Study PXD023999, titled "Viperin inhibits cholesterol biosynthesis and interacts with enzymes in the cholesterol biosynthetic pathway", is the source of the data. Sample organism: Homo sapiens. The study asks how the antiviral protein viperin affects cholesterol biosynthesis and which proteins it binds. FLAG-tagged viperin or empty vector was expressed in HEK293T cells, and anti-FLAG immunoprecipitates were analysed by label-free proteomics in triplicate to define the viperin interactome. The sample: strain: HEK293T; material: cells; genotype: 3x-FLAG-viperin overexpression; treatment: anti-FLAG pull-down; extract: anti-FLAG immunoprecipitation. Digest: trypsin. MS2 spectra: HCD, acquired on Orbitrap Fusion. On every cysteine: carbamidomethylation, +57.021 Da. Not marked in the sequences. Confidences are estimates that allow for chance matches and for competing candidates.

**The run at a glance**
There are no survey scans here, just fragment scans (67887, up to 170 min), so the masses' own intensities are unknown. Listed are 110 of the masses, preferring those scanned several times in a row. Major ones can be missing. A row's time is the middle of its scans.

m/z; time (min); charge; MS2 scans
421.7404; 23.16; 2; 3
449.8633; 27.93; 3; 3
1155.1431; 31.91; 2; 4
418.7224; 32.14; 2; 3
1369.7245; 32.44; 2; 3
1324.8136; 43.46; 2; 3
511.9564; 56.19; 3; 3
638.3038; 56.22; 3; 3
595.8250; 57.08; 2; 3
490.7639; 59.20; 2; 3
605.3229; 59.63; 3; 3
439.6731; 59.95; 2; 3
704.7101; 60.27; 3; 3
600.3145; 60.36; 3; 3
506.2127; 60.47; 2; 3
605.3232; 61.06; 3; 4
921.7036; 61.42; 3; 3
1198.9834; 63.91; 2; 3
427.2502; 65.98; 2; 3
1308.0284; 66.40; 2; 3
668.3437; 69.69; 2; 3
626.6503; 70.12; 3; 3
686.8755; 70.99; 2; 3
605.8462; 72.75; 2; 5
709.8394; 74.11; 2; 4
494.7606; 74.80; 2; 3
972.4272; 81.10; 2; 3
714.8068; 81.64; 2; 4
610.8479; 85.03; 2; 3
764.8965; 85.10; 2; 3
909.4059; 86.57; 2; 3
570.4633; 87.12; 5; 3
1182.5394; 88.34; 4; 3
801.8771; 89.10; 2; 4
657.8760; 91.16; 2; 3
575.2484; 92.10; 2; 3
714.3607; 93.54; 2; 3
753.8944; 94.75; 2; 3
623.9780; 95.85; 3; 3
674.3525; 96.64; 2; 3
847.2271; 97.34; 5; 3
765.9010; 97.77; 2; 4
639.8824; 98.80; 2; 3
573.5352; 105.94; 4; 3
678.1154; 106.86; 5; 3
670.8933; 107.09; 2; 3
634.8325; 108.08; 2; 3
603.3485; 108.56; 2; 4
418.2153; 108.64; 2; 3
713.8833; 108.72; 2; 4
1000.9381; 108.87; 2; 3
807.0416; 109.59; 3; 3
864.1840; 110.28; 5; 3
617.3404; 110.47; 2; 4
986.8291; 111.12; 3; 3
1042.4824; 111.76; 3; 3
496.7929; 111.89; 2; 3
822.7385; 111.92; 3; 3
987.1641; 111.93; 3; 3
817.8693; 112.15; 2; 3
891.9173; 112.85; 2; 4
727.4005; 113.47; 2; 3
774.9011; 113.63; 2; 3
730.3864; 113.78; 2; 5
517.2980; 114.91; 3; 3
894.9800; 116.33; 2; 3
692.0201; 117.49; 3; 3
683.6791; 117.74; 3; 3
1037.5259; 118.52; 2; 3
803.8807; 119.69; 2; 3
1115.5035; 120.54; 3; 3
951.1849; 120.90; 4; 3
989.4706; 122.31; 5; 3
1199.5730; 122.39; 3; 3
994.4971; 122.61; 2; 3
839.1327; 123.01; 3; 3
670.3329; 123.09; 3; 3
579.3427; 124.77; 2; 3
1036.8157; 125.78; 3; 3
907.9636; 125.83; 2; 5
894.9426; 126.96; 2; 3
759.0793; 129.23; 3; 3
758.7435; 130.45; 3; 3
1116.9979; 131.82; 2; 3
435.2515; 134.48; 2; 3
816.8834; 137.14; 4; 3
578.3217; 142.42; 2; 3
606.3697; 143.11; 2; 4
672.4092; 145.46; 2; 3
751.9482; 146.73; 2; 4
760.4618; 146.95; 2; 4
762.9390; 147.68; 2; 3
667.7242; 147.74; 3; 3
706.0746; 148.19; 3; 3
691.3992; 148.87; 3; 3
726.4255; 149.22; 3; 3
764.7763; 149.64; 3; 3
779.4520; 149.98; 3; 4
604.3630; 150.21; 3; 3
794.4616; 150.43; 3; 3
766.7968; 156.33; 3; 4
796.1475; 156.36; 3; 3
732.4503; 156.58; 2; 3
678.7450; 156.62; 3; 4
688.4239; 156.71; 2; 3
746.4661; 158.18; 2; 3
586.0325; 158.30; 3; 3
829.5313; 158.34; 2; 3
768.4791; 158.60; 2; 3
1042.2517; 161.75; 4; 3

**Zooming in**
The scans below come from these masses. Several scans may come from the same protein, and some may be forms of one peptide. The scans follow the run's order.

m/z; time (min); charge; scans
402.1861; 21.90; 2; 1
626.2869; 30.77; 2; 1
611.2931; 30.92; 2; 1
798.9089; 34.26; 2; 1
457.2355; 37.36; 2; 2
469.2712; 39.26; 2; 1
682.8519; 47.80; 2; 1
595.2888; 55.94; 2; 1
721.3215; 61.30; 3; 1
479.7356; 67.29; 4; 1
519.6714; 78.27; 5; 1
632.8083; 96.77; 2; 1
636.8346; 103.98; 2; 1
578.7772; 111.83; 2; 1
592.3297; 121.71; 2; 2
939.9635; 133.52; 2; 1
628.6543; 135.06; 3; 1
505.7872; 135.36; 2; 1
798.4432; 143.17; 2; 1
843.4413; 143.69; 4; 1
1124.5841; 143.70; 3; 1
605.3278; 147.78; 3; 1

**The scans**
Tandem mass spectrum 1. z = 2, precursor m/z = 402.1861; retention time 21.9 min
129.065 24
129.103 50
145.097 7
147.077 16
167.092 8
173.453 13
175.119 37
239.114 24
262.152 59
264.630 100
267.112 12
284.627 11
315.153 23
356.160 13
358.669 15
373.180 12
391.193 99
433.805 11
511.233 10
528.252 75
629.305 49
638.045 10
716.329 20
Fragment ions: 175.119: y1, 262.152: y2, 391.193: y3, 528.252: y4, 264.630: y4 2+, 629.305: y5, 315.153: y5 2+, 716.329: y6, 358.669: y6 2+, 373.180: y3-H2O, 147.077: a2, 239.114: int(TH)
Plausible peptides:
1. SSTHESR - very high
Source protein: Uncharacterized protein NKAPD1 (NKAPD1, Q6ZUT1)

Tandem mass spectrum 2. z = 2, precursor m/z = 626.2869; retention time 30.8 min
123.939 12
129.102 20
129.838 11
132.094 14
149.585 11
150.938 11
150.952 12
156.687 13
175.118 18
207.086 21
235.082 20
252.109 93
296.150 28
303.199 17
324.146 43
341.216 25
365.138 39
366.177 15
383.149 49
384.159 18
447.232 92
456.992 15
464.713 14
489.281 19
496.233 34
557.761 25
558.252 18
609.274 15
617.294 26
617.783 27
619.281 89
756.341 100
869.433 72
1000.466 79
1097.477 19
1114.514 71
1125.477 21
Fragment ions: 175.118: y1, 447.232: y4, 619.281: y6, 756.341: y7, 869.433: y8, 1000.466: y9, 1114.514: y10, 557.761: y10 2+, 252.109: b2, 383.149: b3, 496.233: b4, 1097.477: y10-NH3, 235.082: b2-NH3, 365.138: b3-H2O, 617.783: parent-NH3 2+
Plausible peptides:
1. HNMLHGDGTNR - very high
Source protein: Carnitine O-palmitoyltransferase 2, mitochondrial (CPT2, P23786)

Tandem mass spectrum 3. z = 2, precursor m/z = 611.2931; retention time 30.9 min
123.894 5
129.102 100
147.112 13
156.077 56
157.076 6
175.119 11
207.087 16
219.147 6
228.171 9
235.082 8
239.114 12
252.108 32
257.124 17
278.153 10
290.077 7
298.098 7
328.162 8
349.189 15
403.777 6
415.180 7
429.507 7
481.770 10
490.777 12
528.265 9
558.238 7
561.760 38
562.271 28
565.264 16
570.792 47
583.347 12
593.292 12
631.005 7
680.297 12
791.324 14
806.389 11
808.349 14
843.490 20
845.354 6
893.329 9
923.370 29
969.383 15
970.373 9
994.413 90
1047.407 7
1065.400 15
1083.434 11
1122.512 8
Fragment ions: 147.112: y1, 278.153: y2, 349.189: y3, 565.264: y5, 680.297: y6, 808.349: y7, 923.370: y8, 994.413: y9, 1122.512: y10, 561.760: y10 2+, 228.171: b2, 129.102: y1-H2O, 791.324: y7-NH3
Plausible peptides:
1. VKADQDSEAMK - very high
Source protein: Talin-1 (TLN1, Q9Y490)

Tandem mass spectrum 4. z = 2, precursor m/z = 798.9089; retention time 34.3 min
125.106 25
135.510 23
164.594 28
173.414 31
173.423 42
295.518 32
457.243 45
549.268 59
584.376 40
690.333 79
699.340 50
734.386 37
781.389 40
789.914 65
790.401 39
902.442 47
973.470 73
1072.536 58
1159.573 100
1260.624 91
Fragment ions: 902.442: y7, 973.470: y8, 1072.536: y9, 1159.573: y10, 1260.624: y11, 699.340: y12 2+, 690.333: y12-H2O 2+, 789.914: parent-H2O 2+, 790.401: parent-NH3 2+
Plausible peptides:
1. KAHTSVANNEIQER - high
Source protein: Uncharacterized protein NKAPD1 (NKAPD1, Q6ZUT1)

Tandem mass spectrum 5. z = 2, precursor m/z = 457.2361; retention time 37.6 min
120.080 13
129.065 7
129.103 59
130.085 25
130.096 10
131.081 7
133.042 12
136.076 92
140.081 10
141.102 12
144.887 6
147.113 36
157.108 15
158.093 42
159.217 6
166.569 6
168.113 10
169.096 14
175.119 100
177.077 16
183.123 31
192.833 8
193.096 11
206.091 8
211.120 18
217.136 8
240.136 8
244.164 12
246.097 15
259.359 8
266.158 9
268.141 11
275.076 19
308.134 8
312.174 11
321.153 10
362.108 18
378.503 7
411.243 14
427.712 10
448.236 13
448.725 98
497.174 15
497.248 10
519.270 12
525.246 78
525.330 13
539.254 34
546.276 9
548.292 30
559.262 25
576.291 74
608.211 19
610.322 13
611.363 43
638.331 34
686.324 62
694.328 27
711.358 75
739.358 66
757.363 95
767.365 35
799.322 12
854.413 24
Fragment ions: 175.119: y1, 539.254: y5, 686.324: y6, 757.363: y7, 519.270: b5, 576.291: b6, 739.358: b7, 157.108: y1-H2O, 158.093: y1-NH3, 321.153: y2-NH3, 211.120: b2-NH3, 559.262: b6-NH3, 548.292: a6, 711.358: a7, 448.236: parent-H2O 2+, 448.725: parent-NH3 2+, 120.080: immonium F, 136.076: immonium Y
Plausible peptides:
1. RAFGSGYR - very high
Source protein: Eukaryotic translation initiation factor 4B (EIF4B, P23588)

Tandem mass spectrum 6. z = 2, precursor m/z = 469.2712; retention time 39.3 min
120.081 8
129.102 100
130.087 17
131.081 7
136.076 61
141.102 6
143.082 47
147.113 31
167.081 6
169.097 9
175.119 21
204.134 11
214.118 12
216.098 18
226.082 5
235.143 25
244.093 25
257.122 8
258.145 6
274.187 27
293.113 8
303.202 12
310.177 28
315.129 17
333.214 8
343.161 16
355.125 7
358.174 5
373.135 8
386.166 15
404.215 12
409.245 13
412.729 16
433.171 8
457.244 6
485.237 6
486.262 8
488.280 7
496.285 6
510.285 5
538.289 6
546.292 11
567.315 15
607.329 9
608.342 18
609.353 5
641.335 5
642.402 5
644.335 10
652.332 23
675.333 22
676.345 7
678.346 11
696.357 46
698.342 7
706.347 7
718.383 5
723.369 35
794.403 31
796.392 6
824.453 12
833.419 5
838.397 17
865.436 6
Fragment ions: 147.113: y1, 333.214: y3, 567.315: y5, 696.357: y6, 824.453: y7, 412.729: y7 2+, 129.102: y1-H2O, 130.087: y1-NH3, 678.346: y6-H2O, 404.215: y7-NH3 2+, 675.333: b6-NH3, 136.076: immonium Y
Plausible peptides:
1. LKEAYSVK - moderate
2. LKEKYEK - very low
Different peptides fit this precursor.
Source protein: Pre-mRNA-processing-splicing factor 8 (PRPF8, Q6P2Q9), if the peptide is right

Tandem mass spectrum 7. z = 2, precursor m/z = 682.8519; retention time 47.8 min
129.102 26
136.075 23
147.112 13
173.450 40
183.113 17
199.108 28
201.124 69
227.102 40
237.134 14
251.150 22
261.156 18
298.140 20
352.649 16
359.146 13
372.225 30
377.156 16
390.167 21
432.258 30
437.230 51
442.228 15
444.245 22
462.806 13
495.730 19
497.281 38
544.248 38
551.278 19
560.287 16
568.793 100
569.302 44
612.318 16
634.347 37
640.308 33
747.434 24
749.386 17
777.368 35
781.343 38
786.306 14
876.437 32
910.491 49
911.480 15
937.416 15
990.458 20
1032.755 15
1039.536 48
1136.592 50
Fragment ions: 147.112: y1, 261.156: y2, 497.281: y4, 634.347: y5, 747.434: y6, 910.491: y7, 1039.536: y8, 1136.592: y9, 568.793: y9 2+, 129.102: y1-H2O, 560.287: y9-NH3 2+, 201.124: a2, 390.167: int(PEY), 640.308: int(PEYLH), 777.368: int(PEYLHH), 136.075: immonium Y
Plausible peptides:
1. EVPEYLHHVNK - very high
Source protein: Cullin-4B (CUL4B, Q13620)

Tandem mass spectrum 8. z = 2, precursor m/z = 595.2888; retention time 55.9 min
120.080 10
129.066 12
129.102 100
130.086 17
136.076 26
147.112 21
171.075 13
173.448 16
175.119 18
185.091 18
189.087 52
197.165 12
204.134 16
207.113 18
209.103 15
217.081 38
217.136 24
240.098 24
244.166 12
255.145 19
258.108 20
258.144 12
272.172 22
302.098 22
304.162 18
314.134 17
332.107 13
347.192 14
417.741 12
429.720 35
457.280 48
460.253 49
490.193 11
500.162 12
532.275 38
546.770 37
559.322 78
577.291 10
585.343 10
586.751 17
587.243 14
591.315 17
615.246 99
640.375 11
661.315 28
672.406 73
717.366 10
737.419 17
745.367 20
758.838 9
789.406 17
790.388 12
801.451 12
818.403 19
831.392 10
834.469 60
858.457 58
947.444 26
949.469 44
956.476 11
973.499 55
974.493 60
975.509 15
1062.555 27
Fragment ions: 175.119: y1, 272.172: y2, 460.253: y4, 559.322: y5, 672.406: y6, 801.451: y7, 858.457: y8, 973.499: y9, 217.081: b2, 332.107: b3, 255.145: y2-NH3, 956.476: y9-NH3, 500.162: b5-H2O, 189.087: a2, 302.098: int(EDG)
Plausible peptides:
1. SEDGEIVSTPR - very high
Source protein: Nuclear pore complex protein Nup160 (NUP160, Q12769)

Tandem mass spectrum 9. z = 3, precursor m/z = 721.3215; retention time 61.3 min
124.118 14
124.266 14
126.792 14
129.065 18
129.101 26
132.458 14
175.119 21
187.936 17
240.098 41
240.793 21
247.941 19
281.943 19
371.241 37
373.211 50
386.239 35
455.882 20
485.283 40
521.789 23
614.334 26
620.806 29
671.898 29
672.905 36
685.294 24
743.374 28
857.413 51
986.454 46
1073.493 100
Fragment ions: 175.119: y1, 371.241: y3, 485.283: y4, 614.334: y5, 743.374: y6, 857.413: y7, 986.454: y8, 1073.493: y9, 240.098: b2-H2O
Plausible peptides:
1. EQSSEAAETGVSENEENPVR - high
Source protein: Sister chromatid cohesion protein PDS5 homolog A (PDS5A, Q29RF7)

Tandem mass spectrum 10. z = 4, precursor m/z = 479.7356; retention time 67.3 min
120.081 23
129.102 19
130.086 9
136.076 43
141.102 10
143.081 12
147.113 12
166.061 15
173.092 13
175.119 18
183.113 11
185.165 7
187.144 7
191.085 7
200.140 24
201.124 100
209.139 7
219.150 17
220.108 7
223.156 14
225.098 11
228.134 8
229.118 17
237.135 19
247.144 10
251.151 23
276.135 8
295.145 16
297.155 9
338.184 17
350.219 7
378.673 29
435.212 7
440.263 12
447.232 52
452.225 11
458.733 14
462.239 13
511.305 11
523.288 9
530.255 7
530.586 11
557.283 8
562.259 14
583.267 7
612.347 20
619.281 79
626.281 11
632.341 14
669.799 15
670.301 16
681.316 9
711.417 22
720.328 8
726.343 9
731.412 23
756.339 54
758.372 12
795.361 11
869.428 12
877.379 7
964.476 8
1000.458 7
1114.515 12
Relative to scan 2, this peptide measures about 664.35 Da heavier. Recurring here: that scan's y1, y4, y6, y7, y8, y9 and y10.
Fragment ions: 175.119: y1, 447.232: y4, 562.259: y5, 619.281: y6, 756.339: y7, 378.673: y7 2+, 869.428: y8, 435.212: y8 2+, 1000.458: y9, 1114.515: y10, 626.281: y11 2+, 669.799: y12 2+, 726.343: y13 2+, 530.255: y14 3+, 229.118: b2, 458.733: b8 2+, 452.225: b12 3+, 201.124: a2, 209.139: int(VH-CO), 223.156: int(HL-CO), 225.098: int(SH), 237.135: int(VH), 251.151: int(HL), 338.184: int(HLS), 350.219: int(LVH), 530.586: y14 3+ isotope, 670.301: y12 2+ isotope
Plausible peptides:
1. DLVHLSHNMLHGDGTNR - very high
Source protein: Carnitine O-palmitoyltransferase 2, mitochondrial (CPT2, P23786)

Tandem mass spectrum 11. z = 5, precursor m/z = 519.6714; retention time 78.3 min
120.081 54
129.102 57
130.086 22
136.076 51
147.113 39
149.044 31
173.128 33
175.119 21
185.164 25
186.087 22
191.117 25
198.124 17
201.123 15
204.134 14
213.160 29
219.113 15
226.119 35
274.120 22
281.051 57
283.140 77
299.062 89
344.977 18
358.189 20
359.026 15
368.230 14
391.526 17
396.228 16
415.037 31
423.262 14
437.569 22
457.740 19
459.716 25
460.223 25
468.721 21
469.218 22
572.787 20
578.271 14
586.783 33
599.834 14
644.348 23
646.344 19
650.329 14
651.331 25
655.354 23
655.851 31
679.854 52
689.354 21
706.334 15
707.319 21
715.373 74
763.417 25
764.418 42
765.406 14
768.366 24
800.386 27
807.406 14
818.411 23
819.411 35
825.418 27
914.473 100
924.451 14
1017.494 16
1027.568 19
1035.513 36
Fragment ions: 147.113: y1, 423.262: y3, 689.354: y5, 914.473: y7, 457.740: y7 2+, 1027.568: y8, 655.354: y11 2+, 226.119: b2, 469.218: b4, 707.319: b6, 468.721: b8 2+, 1035.513: b9, 586.783: b10 2+, 391.526: b10 3+, 129.102: y1-H2O, 130.086: y1-NH3, 800.386: y6-NH3, 646.344: y11-H2O 2+, 459.716: b8-H2O 2+, 1017.494: b9-H2O, 578.271: b10-NH3 2+, 198.124: a2, 283.140: int(PGQ), 396.228: int(LPGQ), 768.366: int(PQHEYL), 136.076: immonium Y, 655.851: y11 2+ isotope
Plausible peptides:
1. PQWGTHQTVHLPGQLPQHEYLK - very high
Source protein: Pre-mRNA-processing-splicing factor 8 (PRPF8, Q6P2Q9)

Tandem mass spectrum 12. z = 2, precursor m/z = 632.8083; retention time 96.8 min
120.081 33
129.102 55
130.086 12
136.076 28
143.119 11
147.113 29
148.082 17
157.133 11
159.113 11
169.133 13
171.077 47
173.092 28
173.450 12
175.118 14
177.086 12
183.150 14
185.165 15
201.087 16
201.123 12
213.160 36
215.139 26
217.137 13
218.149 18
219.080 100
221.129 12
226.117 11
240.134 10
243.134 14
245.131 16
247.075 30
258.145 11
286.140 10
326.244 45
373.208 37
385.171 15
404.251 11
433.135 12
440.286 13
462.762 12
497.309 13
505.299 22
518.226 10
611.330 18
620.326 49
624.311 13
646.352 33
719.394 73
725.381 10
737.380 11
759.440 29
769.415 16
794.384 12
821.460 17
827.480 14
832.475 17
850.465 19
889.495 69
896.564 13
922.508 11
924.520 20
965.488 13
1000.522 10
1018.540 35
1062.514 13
Fragment ions: 147.113: y1, 218.149: y2, 404.251: y4, 505.299: y5, 620.326: y6, 719.394: y7, 832.475: y8, 889.495: y9, 1018.540: y10, 247.075: b2, 433.135: b4, 129.102: y1-H2O, 130.086: y1-NH3, 201.123: y2-NH3, 1000.522: y10-H2O, 219.080: a2, 240.134: int(SVA-H2O), 258.145: int(SVA)
Plausible peptides:
1. DMEGLVDTSVAK - very high
Source protein: Tuberin (TSC2, P49815)

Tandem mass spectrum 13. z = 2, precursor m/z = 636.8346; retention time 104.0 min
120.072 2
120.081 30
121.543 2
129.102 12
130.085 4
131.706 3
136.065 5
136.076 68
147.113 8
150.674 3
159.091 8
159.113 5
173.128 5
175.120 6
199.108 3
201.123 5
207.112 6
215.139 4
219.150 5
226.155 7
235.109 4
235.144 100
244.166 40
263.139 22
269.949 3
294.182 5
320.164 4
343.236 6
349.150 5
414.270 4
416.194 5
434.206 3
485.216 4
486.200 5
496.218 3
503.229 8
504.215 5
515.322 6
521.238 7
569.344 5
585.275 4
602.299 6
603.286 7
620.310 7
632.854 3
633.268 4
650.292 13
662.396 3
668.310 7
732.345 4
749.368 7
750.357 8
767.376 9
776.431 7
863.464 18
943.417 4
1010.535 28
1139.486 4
Fragment ions: 147.113: y1, 244.166: y2, 343.236: y3, 414.270: y4, 515.322: y5, 662.396: y6, 776.431: y7, 863.464: y8, 1010.535: y9, 263.139: b2, 129.102: y1-H2O, 130.085: y1-NH3, 226.155: y2-H2O, 235.144: a2, 207.112: int(FS-CO), 235.109: int(FS), 320.164: int(FTA), 349.150: int(FSN), 434.206: int(NFTA), 496.218: int(FSNF), 120.081: immonium F, 136.076: immonium Y
Plausible peptides:
1. YVFSNFTAVPK - very high
Source protein: Tuberin (TSC2, P49815)

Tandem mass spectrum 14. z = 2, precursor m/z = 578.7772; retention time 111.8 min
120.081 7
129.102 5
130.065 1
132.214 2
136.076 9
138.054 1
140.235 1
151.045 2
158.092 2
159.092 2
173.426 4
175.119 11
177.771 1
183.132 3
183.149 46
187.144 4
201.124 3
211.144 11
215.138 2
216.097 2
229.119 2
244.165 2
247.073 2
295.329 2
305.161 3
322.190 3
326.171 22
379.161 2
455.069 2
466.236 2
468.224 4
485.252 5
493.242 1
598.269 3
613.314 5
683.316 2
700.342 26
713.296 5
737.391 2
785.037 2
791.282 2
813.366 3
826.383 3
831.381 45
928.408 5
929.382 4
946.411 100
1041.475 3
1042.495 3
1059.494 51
Fragment ions: 175.119: y1, 322.190: y2, 485.252: y3, 613.314: y4, 700.342: y5, 831.381: y6, 946.411: y7, 1059.494: y8, 211.144: b2, 326.171: b3, 158.092: y1-NH3, 305.161: y2-NH3, 468.224: y3-NH3, 683.316: y5-NH3, 813.366: y6-H2O, 929.382: y7-NH3, 1041.475: y8-H2O, 183.149: a2, 201.124: int(LD-CO), 216.097: int(SQ), 229.119: int(LD), 247.073: int(DM), 379.161: int(SQY), 120.081: immonium F, 136.076: immonium Y
Plausible peptides:
1. PLDMSQYFR - very high
Source protein: Carnitine O-palmitoyltransferase 2, mitochondrial (CPT2, P23786)

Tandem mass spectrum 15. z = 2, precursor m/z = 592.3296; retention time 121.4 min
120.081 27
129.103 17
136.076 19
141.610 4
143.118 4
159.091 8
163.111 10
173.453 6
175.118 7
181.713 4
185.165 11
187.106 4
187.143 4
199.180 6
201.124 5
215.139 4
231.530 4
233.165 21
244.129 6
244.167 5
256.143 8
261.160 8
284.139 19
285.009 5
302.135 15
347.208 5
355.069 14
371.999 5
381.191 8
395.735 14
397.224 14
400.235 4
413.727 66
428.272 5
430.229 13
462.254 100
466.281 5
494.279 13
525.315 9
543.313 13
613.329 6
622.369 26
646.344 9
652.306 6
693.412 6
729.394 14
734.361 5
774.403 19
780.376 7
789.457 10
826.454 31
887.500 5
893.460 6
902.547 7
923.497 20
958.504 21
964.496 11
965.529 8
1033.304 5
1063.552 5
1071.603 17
Fragment ions: 302.135: y3, 430.229: y4, 543.313: y5, 729.394: y6, 826.454: y7, 413.727: y7 2+, 923.497: y8, 462.254: y8 2+, 261.160: b2, 233.165: a2, 256.143: int(PW-CO), 284.139: int(PW), 381.191: int(PPW), 397.224: int(PWI), 494.279: int(PPWI), 525.315: int(PWIK), 622.369: int(PPWIK), 693.412: int(PWIKPA), 120.081: immonium F, 159.091: immonium W
Plausible peptides:
1. LFPPWIKPAD - very high
Source protein: Pre-mRNA-processing-splicing factor 8 (PRPF8, Q6P2Q9)

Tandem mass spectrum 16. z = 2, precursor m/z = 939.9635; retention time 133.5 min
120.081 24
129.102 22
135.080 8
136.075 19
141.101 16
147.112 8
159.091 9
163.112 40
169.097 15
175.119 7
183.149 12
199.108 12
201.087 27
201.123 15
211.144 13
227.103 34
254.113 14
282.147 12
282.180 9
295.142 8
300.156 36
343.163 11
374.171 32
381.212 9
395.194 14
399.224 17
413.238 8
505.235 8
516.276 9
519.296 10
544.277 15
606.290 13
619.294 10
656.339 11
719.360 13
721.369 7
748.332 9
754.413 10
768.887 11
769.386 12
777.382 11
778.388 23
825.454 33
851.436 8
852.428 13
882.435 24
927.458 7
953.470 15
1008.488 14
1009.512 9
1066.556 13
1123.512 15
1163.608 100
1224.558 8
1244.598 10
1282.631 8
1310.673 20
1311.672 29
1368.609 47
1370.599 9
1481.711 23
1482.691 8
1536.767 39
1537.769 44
Fragment ions: 175.119: y1, 505.235: y4, 606.290: y5, 719.360: y6, 882.435: y7, 953.470: y8, 1066.556: y9, 1163.608: y10, 1310.673: y11, 1536.767: y13, 768.887: y13 2+, 343.163: b4, 254.113: b3-H2O, 282.180: int(PLA), 374.171: int(PEF), 395.194: int(PAPE), 120.081: immonium F, 136.075: immonium Y, 769.386: y13 2+ isotope, 1311.672: y11 isotope, 1537.769: y13 isotope
Plausible peptides:
1. SSPAPEFPLAYLTSENR - very high
Source protein: Carnitine O-palmitoyltransferase 2, mitochondrial (CPT2, P23786)

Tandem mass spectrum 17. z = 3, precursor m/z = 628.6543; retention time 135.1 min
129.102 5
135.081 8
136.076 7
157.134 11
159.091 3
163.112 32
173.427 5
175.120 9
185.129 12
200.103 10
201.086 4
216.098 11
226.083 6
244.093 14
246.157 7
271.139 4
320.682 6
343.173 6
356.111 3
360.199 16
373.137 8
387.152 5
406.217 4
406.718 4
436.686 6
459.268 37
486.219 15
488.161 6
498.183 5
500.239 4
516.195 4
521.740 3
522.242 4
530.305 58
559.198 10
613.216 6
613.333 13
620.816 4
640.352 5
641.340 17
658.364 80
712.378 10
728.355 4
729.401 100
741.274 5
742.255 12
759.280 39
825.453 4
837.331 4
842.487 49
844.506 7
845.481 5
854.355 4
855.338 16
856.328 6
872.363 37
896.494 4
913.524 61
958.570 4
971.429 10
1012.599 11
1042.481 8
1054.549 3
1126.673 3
Fragment ions: 175.120: y1, 246.157: y2, 360.199: y3, 459.268: y4, 530.305: y5, 658.364: y6, 729.401: y7, 842.487: y8, 913.524: y9, 1012.599: y10, 244.093: b2, 373.137: b3, 488.161: b4, 559.198: b5, 759.280: b7, 872.363: b8, 971.429: b9, 1042.481: b10, 343.173: y3-NH3, 641.340: y6-NH3, 712.378: y7-NH3, 825.453: y8-NH3, 896.494: y9-NH3, 226.083: b2-H2O, 356.111: b3-NH3, 613.216: b6-NH3, 741.274: b7-H2O, 742.255: b7-NH3, 854.355: b8-H2O, 855.338: b8-NH3, 216.098: a2, 157.134: int(AL-CO), 185.129: int(AL), 200.103: int(AQ), 201.086: int(AE), 271.139: int(AQA), 387.152: int(EDAA)
Plausible peptides:
1. NEEDAAELVALAQAVNAR - very high
Source protein: Ubiquitin-like modifier-activating enzyme 1 (UBA1, P22314)

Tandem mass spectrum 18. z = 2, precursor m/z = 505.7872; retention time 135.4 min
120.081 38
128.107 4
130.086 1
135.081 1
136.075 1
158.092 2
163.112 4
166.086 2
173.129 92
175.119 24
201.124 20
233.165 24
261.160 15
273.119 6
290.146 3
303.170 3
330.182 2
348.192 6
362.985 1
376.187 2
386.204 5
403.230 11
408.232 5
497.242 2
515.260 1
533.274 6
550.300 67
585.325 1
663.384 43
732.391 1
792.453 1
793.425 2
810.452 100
Fragment ions: 175.119: y1, 290.146: y2, 403.230: y3, 550.300: y4, 663.384: y5, 810.452: y6, 201.124: b2, 348.192: b3, 158.092: y1-NH3, 273.119: y2-NH3, 386.204: y3-NH3, 533.274: y4-NH3, 793.425: y6-NH3, 330.182: b3-H2O, 173.129: a2, 233.165: int(IF-CO), 261.160: int(IF), 376.187: int(FLD), 408.232: int(FLF), 120.081: immonium F
Plausible peptides:
1. SIFLFLDR - very high
Source protein: Cullin-4B (CUL4B, Q13620) (or a close relative)

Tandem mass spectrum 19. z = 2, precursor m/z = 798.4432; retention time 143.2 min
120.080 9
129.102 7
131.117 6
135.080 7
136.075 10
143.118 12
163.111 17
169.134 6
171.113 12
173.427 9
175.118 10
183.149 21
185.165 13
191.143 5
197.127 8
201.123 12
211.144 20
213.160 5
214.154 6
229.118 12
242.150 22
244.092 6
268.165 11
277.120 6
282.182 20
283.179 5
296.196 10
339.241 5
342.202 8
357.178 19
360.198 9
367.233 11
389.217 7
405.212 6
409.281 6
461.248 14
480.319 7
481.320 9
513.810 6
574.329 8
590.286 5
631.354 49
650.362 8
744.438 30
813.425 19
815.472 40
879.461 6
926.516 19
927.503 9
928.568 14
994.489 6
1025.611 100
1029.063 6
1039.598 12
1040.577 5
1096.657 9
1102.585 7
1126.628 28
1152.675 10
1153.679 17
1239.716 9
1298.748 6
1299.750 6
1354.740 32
Fragment ions: 175.118: y1, 650.362: y5, 813.425: y6, 926.516: y7, 1039.598: y8, 1126.628: y9, 1239.716: y10, 1354.740: y11, 242.150: b2, 357.178: b3, 214.154: a2, 389.217: int(QLF), 405.212: int(LYQ), 120.080: immonium F, 136.075: immonium Y
Plausible peptides:
1. IQDLSLLYQLFSR - very high
Source protein: Cullin-4B (CUL4B, Q13620)

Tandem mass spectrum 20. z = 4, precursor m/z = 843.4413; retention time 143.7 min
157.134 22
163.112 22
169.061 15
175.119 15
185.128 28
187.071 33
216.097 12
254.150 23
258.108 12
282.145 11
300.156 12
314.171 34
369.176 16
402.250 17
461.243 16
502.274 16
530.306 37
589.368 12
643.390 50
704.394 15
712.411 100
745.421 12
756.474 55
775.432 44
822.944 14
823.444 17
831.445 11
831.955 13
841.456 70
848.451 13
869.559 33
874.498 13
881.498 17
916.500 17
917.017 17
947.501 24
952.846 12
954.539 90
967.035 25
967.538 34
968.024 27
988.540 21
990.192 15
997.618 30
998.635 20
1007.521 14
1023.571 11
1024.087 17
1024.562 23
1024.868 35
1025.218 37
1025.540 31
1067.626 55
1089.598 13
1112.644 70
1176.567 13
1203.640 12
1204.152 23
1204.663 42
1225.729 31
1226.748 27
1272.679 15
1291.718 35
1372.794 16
Fragment ions: 175.119: y1, 502.274: y5, 712.411: y7, 841.456: y8, 954.539: y9, 1067.626: y10, 1204.663: y11, 1291.718: y12, 831.445: y15 2+, 916.500: y17 2+, 967.035: y18 2+, 1023.571: y19 2+, 1203.640: y22 2+, 848.451: y23 3+, 952.846: y26 3+, 187.071: b2, 300.156: b3, 823.444: y8-H2O, 822.944: y15-NH3 2+, 169.061: b2-H2O, 282.145: b3-H2O, 369.176: b4-H2O, 1176.567: b11-H2O, 314.171: int(EAL), 967.538: y18 2+ isotope
Plausible peptides:
1. EGISQEALHTQMLTAVQEISHLIEPLANAAR - very high
Source protein: Talin-1 (TLN1, Q9Y490)

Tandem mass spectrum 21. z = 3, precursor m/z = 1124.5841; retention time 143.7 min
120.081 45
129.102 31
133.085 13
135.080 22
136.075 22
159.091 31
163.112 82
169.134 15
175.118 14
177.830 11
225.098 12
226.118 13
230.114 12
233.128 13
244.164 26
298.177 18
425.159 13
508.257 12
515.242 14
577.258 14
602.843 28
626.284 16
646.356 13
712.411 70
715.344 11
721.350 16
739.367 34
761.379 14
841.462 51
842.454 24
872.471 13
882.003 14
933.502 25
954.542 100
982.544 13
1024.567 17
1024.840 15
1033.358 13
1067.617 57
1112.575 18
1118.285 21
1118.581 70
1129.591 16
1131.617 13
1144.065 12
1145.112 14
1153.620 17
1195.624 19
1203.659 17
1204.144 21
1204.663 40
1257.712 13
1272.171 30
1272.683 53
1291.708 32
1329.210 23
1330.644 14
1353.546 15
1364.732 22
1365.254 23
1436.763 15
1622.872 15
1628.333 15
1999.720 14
Fragment ions: 175.118: y1, 712.411: y7, 841.462: y8, 954.542: y9, 1067.617: y10, 1204.663: y11, 602.843: y11 2+, 1291.708: y12, 646.356: y12 2+, 1153.620: y21 2+, 1204.144: y22 2+, 1272.683: y23 2+, 1329.210: y24 2+, 1364.732: y25 2+, 515.242: b5, 1330.644: b24 2+, 872.471: y16-H2O 2+, 1145.112: y21-NH3 2+, 1195.624: y22-NH3 2+, 626.284: b6-H2O, 761.379: b14-H2O 2+, 1144.065: b21-H2O 2+, 1118.581: parent-H2O 3+, 225.098: int(SH), 230.114: int(TQ)
Plausible peptides:
1. EGISQEALHTQMLTAVQ[Deamidated]EISHLIEPLANAAR - low
2. EGISQEALHTQ[Deamidated]MLTAVQEISHLIEPLANAAR - low
The site of the modification is ambiguous.
Source protein: Talin-1 (TLN1, Q9Y490), if the peptide is right

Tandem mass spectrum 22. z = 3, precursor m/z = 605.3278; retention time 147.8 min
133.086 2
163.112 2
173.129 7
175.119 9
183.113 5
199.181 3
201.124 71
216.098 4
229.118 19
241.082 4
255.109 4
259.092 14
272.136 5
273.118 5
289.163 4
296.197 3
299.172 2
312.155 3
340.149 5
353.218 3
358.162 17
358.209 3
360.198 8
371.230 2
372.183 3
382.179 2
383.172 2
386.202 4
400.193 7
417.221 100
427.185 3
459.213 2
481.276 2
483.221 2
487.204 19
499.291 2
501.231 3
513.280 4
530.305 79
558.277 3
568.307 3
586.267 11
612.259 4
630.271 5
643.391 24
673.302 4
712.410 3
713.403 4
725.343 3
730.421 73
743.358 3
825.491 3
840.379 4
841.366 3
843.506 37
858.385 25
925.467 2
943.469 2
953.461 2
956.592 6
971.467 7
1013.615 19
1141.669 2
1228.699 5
Fragment ions: 175.119: y1, 289.163: y2, 360.198: y3, 417.221: y4, 530.305: y5, 643.391: y6, 730.421: y7, 843.506: y8, 956.592: y9, 1013.615: y10, 1141.669: y11, 1228.699: y12, 229.118: b2, 358.162: b3, 487.204: b4, 586.267: b5, 673.302: b6, 858.385: b8, 971.467: b9, 272.136: y2-NH3, 400.193: y4-NH3, 513.280: y5-NH3, 712.410: y7-H2O, 713.403: y7-NH3, 825.491: y8-H2O, 340.149: b3-H2O, 840.379: b8-H2O, 841.366: b8-NH3, 953.461: b9-H2O, 201.124: a2, 459.213: a4, 558.277: a5, 943.469: a9, 216.098: int(SQ), 241.082: int(EE-H2O), 255.109: int(SQG-H2O), 259.092: int(EE), 273.118: int(SQG), 299.172: int(QGL), 371.230: int(GLLS), 386.202: int(SQGL)
Plausible peptides:
1. DIEEVSQGLLSLLGANR - very high
Source protein: Kinetochore protein Spc24 (SPC24, Q8NBT2)

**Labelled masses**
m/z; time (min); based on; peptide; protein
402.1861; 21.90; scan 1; SSTHESR; NKAPD1
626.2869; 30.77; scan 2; HNMLHGDGTNR; CPT2
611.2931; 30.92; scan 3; VKADQDSEAMK; TLN1
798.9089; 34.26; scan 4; KAHTSVANNEIQER; NKAPD1
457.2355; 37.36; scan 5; RAFGSGYR; EIF4B
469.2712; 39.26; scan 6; LKEAYSVK (uncertain); PRPF8, if the peptide is right
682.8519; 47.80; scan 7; EVPEYLHHVNK; CUL4B
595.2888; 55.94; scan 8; SEDGEIVSTPR; NUP160
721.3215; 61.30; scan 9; EQSSEAAETGVSENEENPVR; PDS5A
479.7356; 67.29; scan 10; DLVHLSHNMLHGDGTNR; CPT2
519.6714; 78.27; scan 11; PQWGTHQTVHLPGQLPQHEYLK; PRPF8
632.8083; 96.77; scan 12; DMEGLVDTSVAK; TSC2
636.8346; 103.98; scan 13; YVFSNFTAVPK; TSC2
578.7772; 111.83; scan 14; PLDMSQYFR; CPT2
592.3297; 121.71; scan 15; LFPPWIKPAD; PRPF8
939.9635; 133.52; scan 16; SSPAPEFPLAYLTSENR; CPT2
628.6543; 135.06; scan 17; NEEDAAELVALAQAVNAR; UBA1
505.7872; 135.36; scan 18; SIFLFLDR; CUL4B (or a close relative)
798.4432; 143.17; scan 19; IQDLSLLYQLFSR; CUL4B
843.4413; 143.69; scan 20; EGISQEALHTQMLTAVQEISHLIEPLANAAR; TLN1
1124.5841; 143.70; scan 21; EGISQEALHTQMLTAVQ[Deamidated]EISHLIEPLANAAR (only a guess); TLN1, if the peptide is right
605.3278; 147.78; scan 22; DIEEVSQGLLSLLGANR; SPC24

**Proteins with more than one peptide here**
- Scans 1 and 4: 2 peptides of Uncharacterized protein NKAPD1 (NKAPD1, Q6ZUT1). These scans cover residues 142-148 and 257-270 of its 292 residues.
- Scans 2, 10, 14 and 16: 4 peptides of Carnitine O-palmitoyltransferase 2, mitochondrial (CPT2, P23786). These scans cover residues 211-219, 280-296 and 334-350 of its 658 residues.
- Scans 3 and 20: 2 peptides of Talin-1 (TLN1, Q9Y490). These scans cover residues 1691-1721 and 2444-2454 of its 2541 residues. Scan 21 may belong here too.
- Scans 7, 18 and 19: 3 peptides of Cullin-4B (CUL4B, Q13620). These scans cover residues 305-312, 409-419 and 470-482 of its 913 residues. 1 of the peptides could also come from a close relative.
- Scans 11 and 15: 2 peptides of Pre-mRNA-processing-splicing factor 8 (PRPF8, Q6P2Q9). These scans cover residues 935-944 and 2149-2170 of its 2335 residues. Scan 6 may belong here too.
- Scans 12 and 13: 2 peptides of Tuberin (TSC2, P49815). These scans cover residues 1033-1043 and 1690-1701 of its 1807 residues.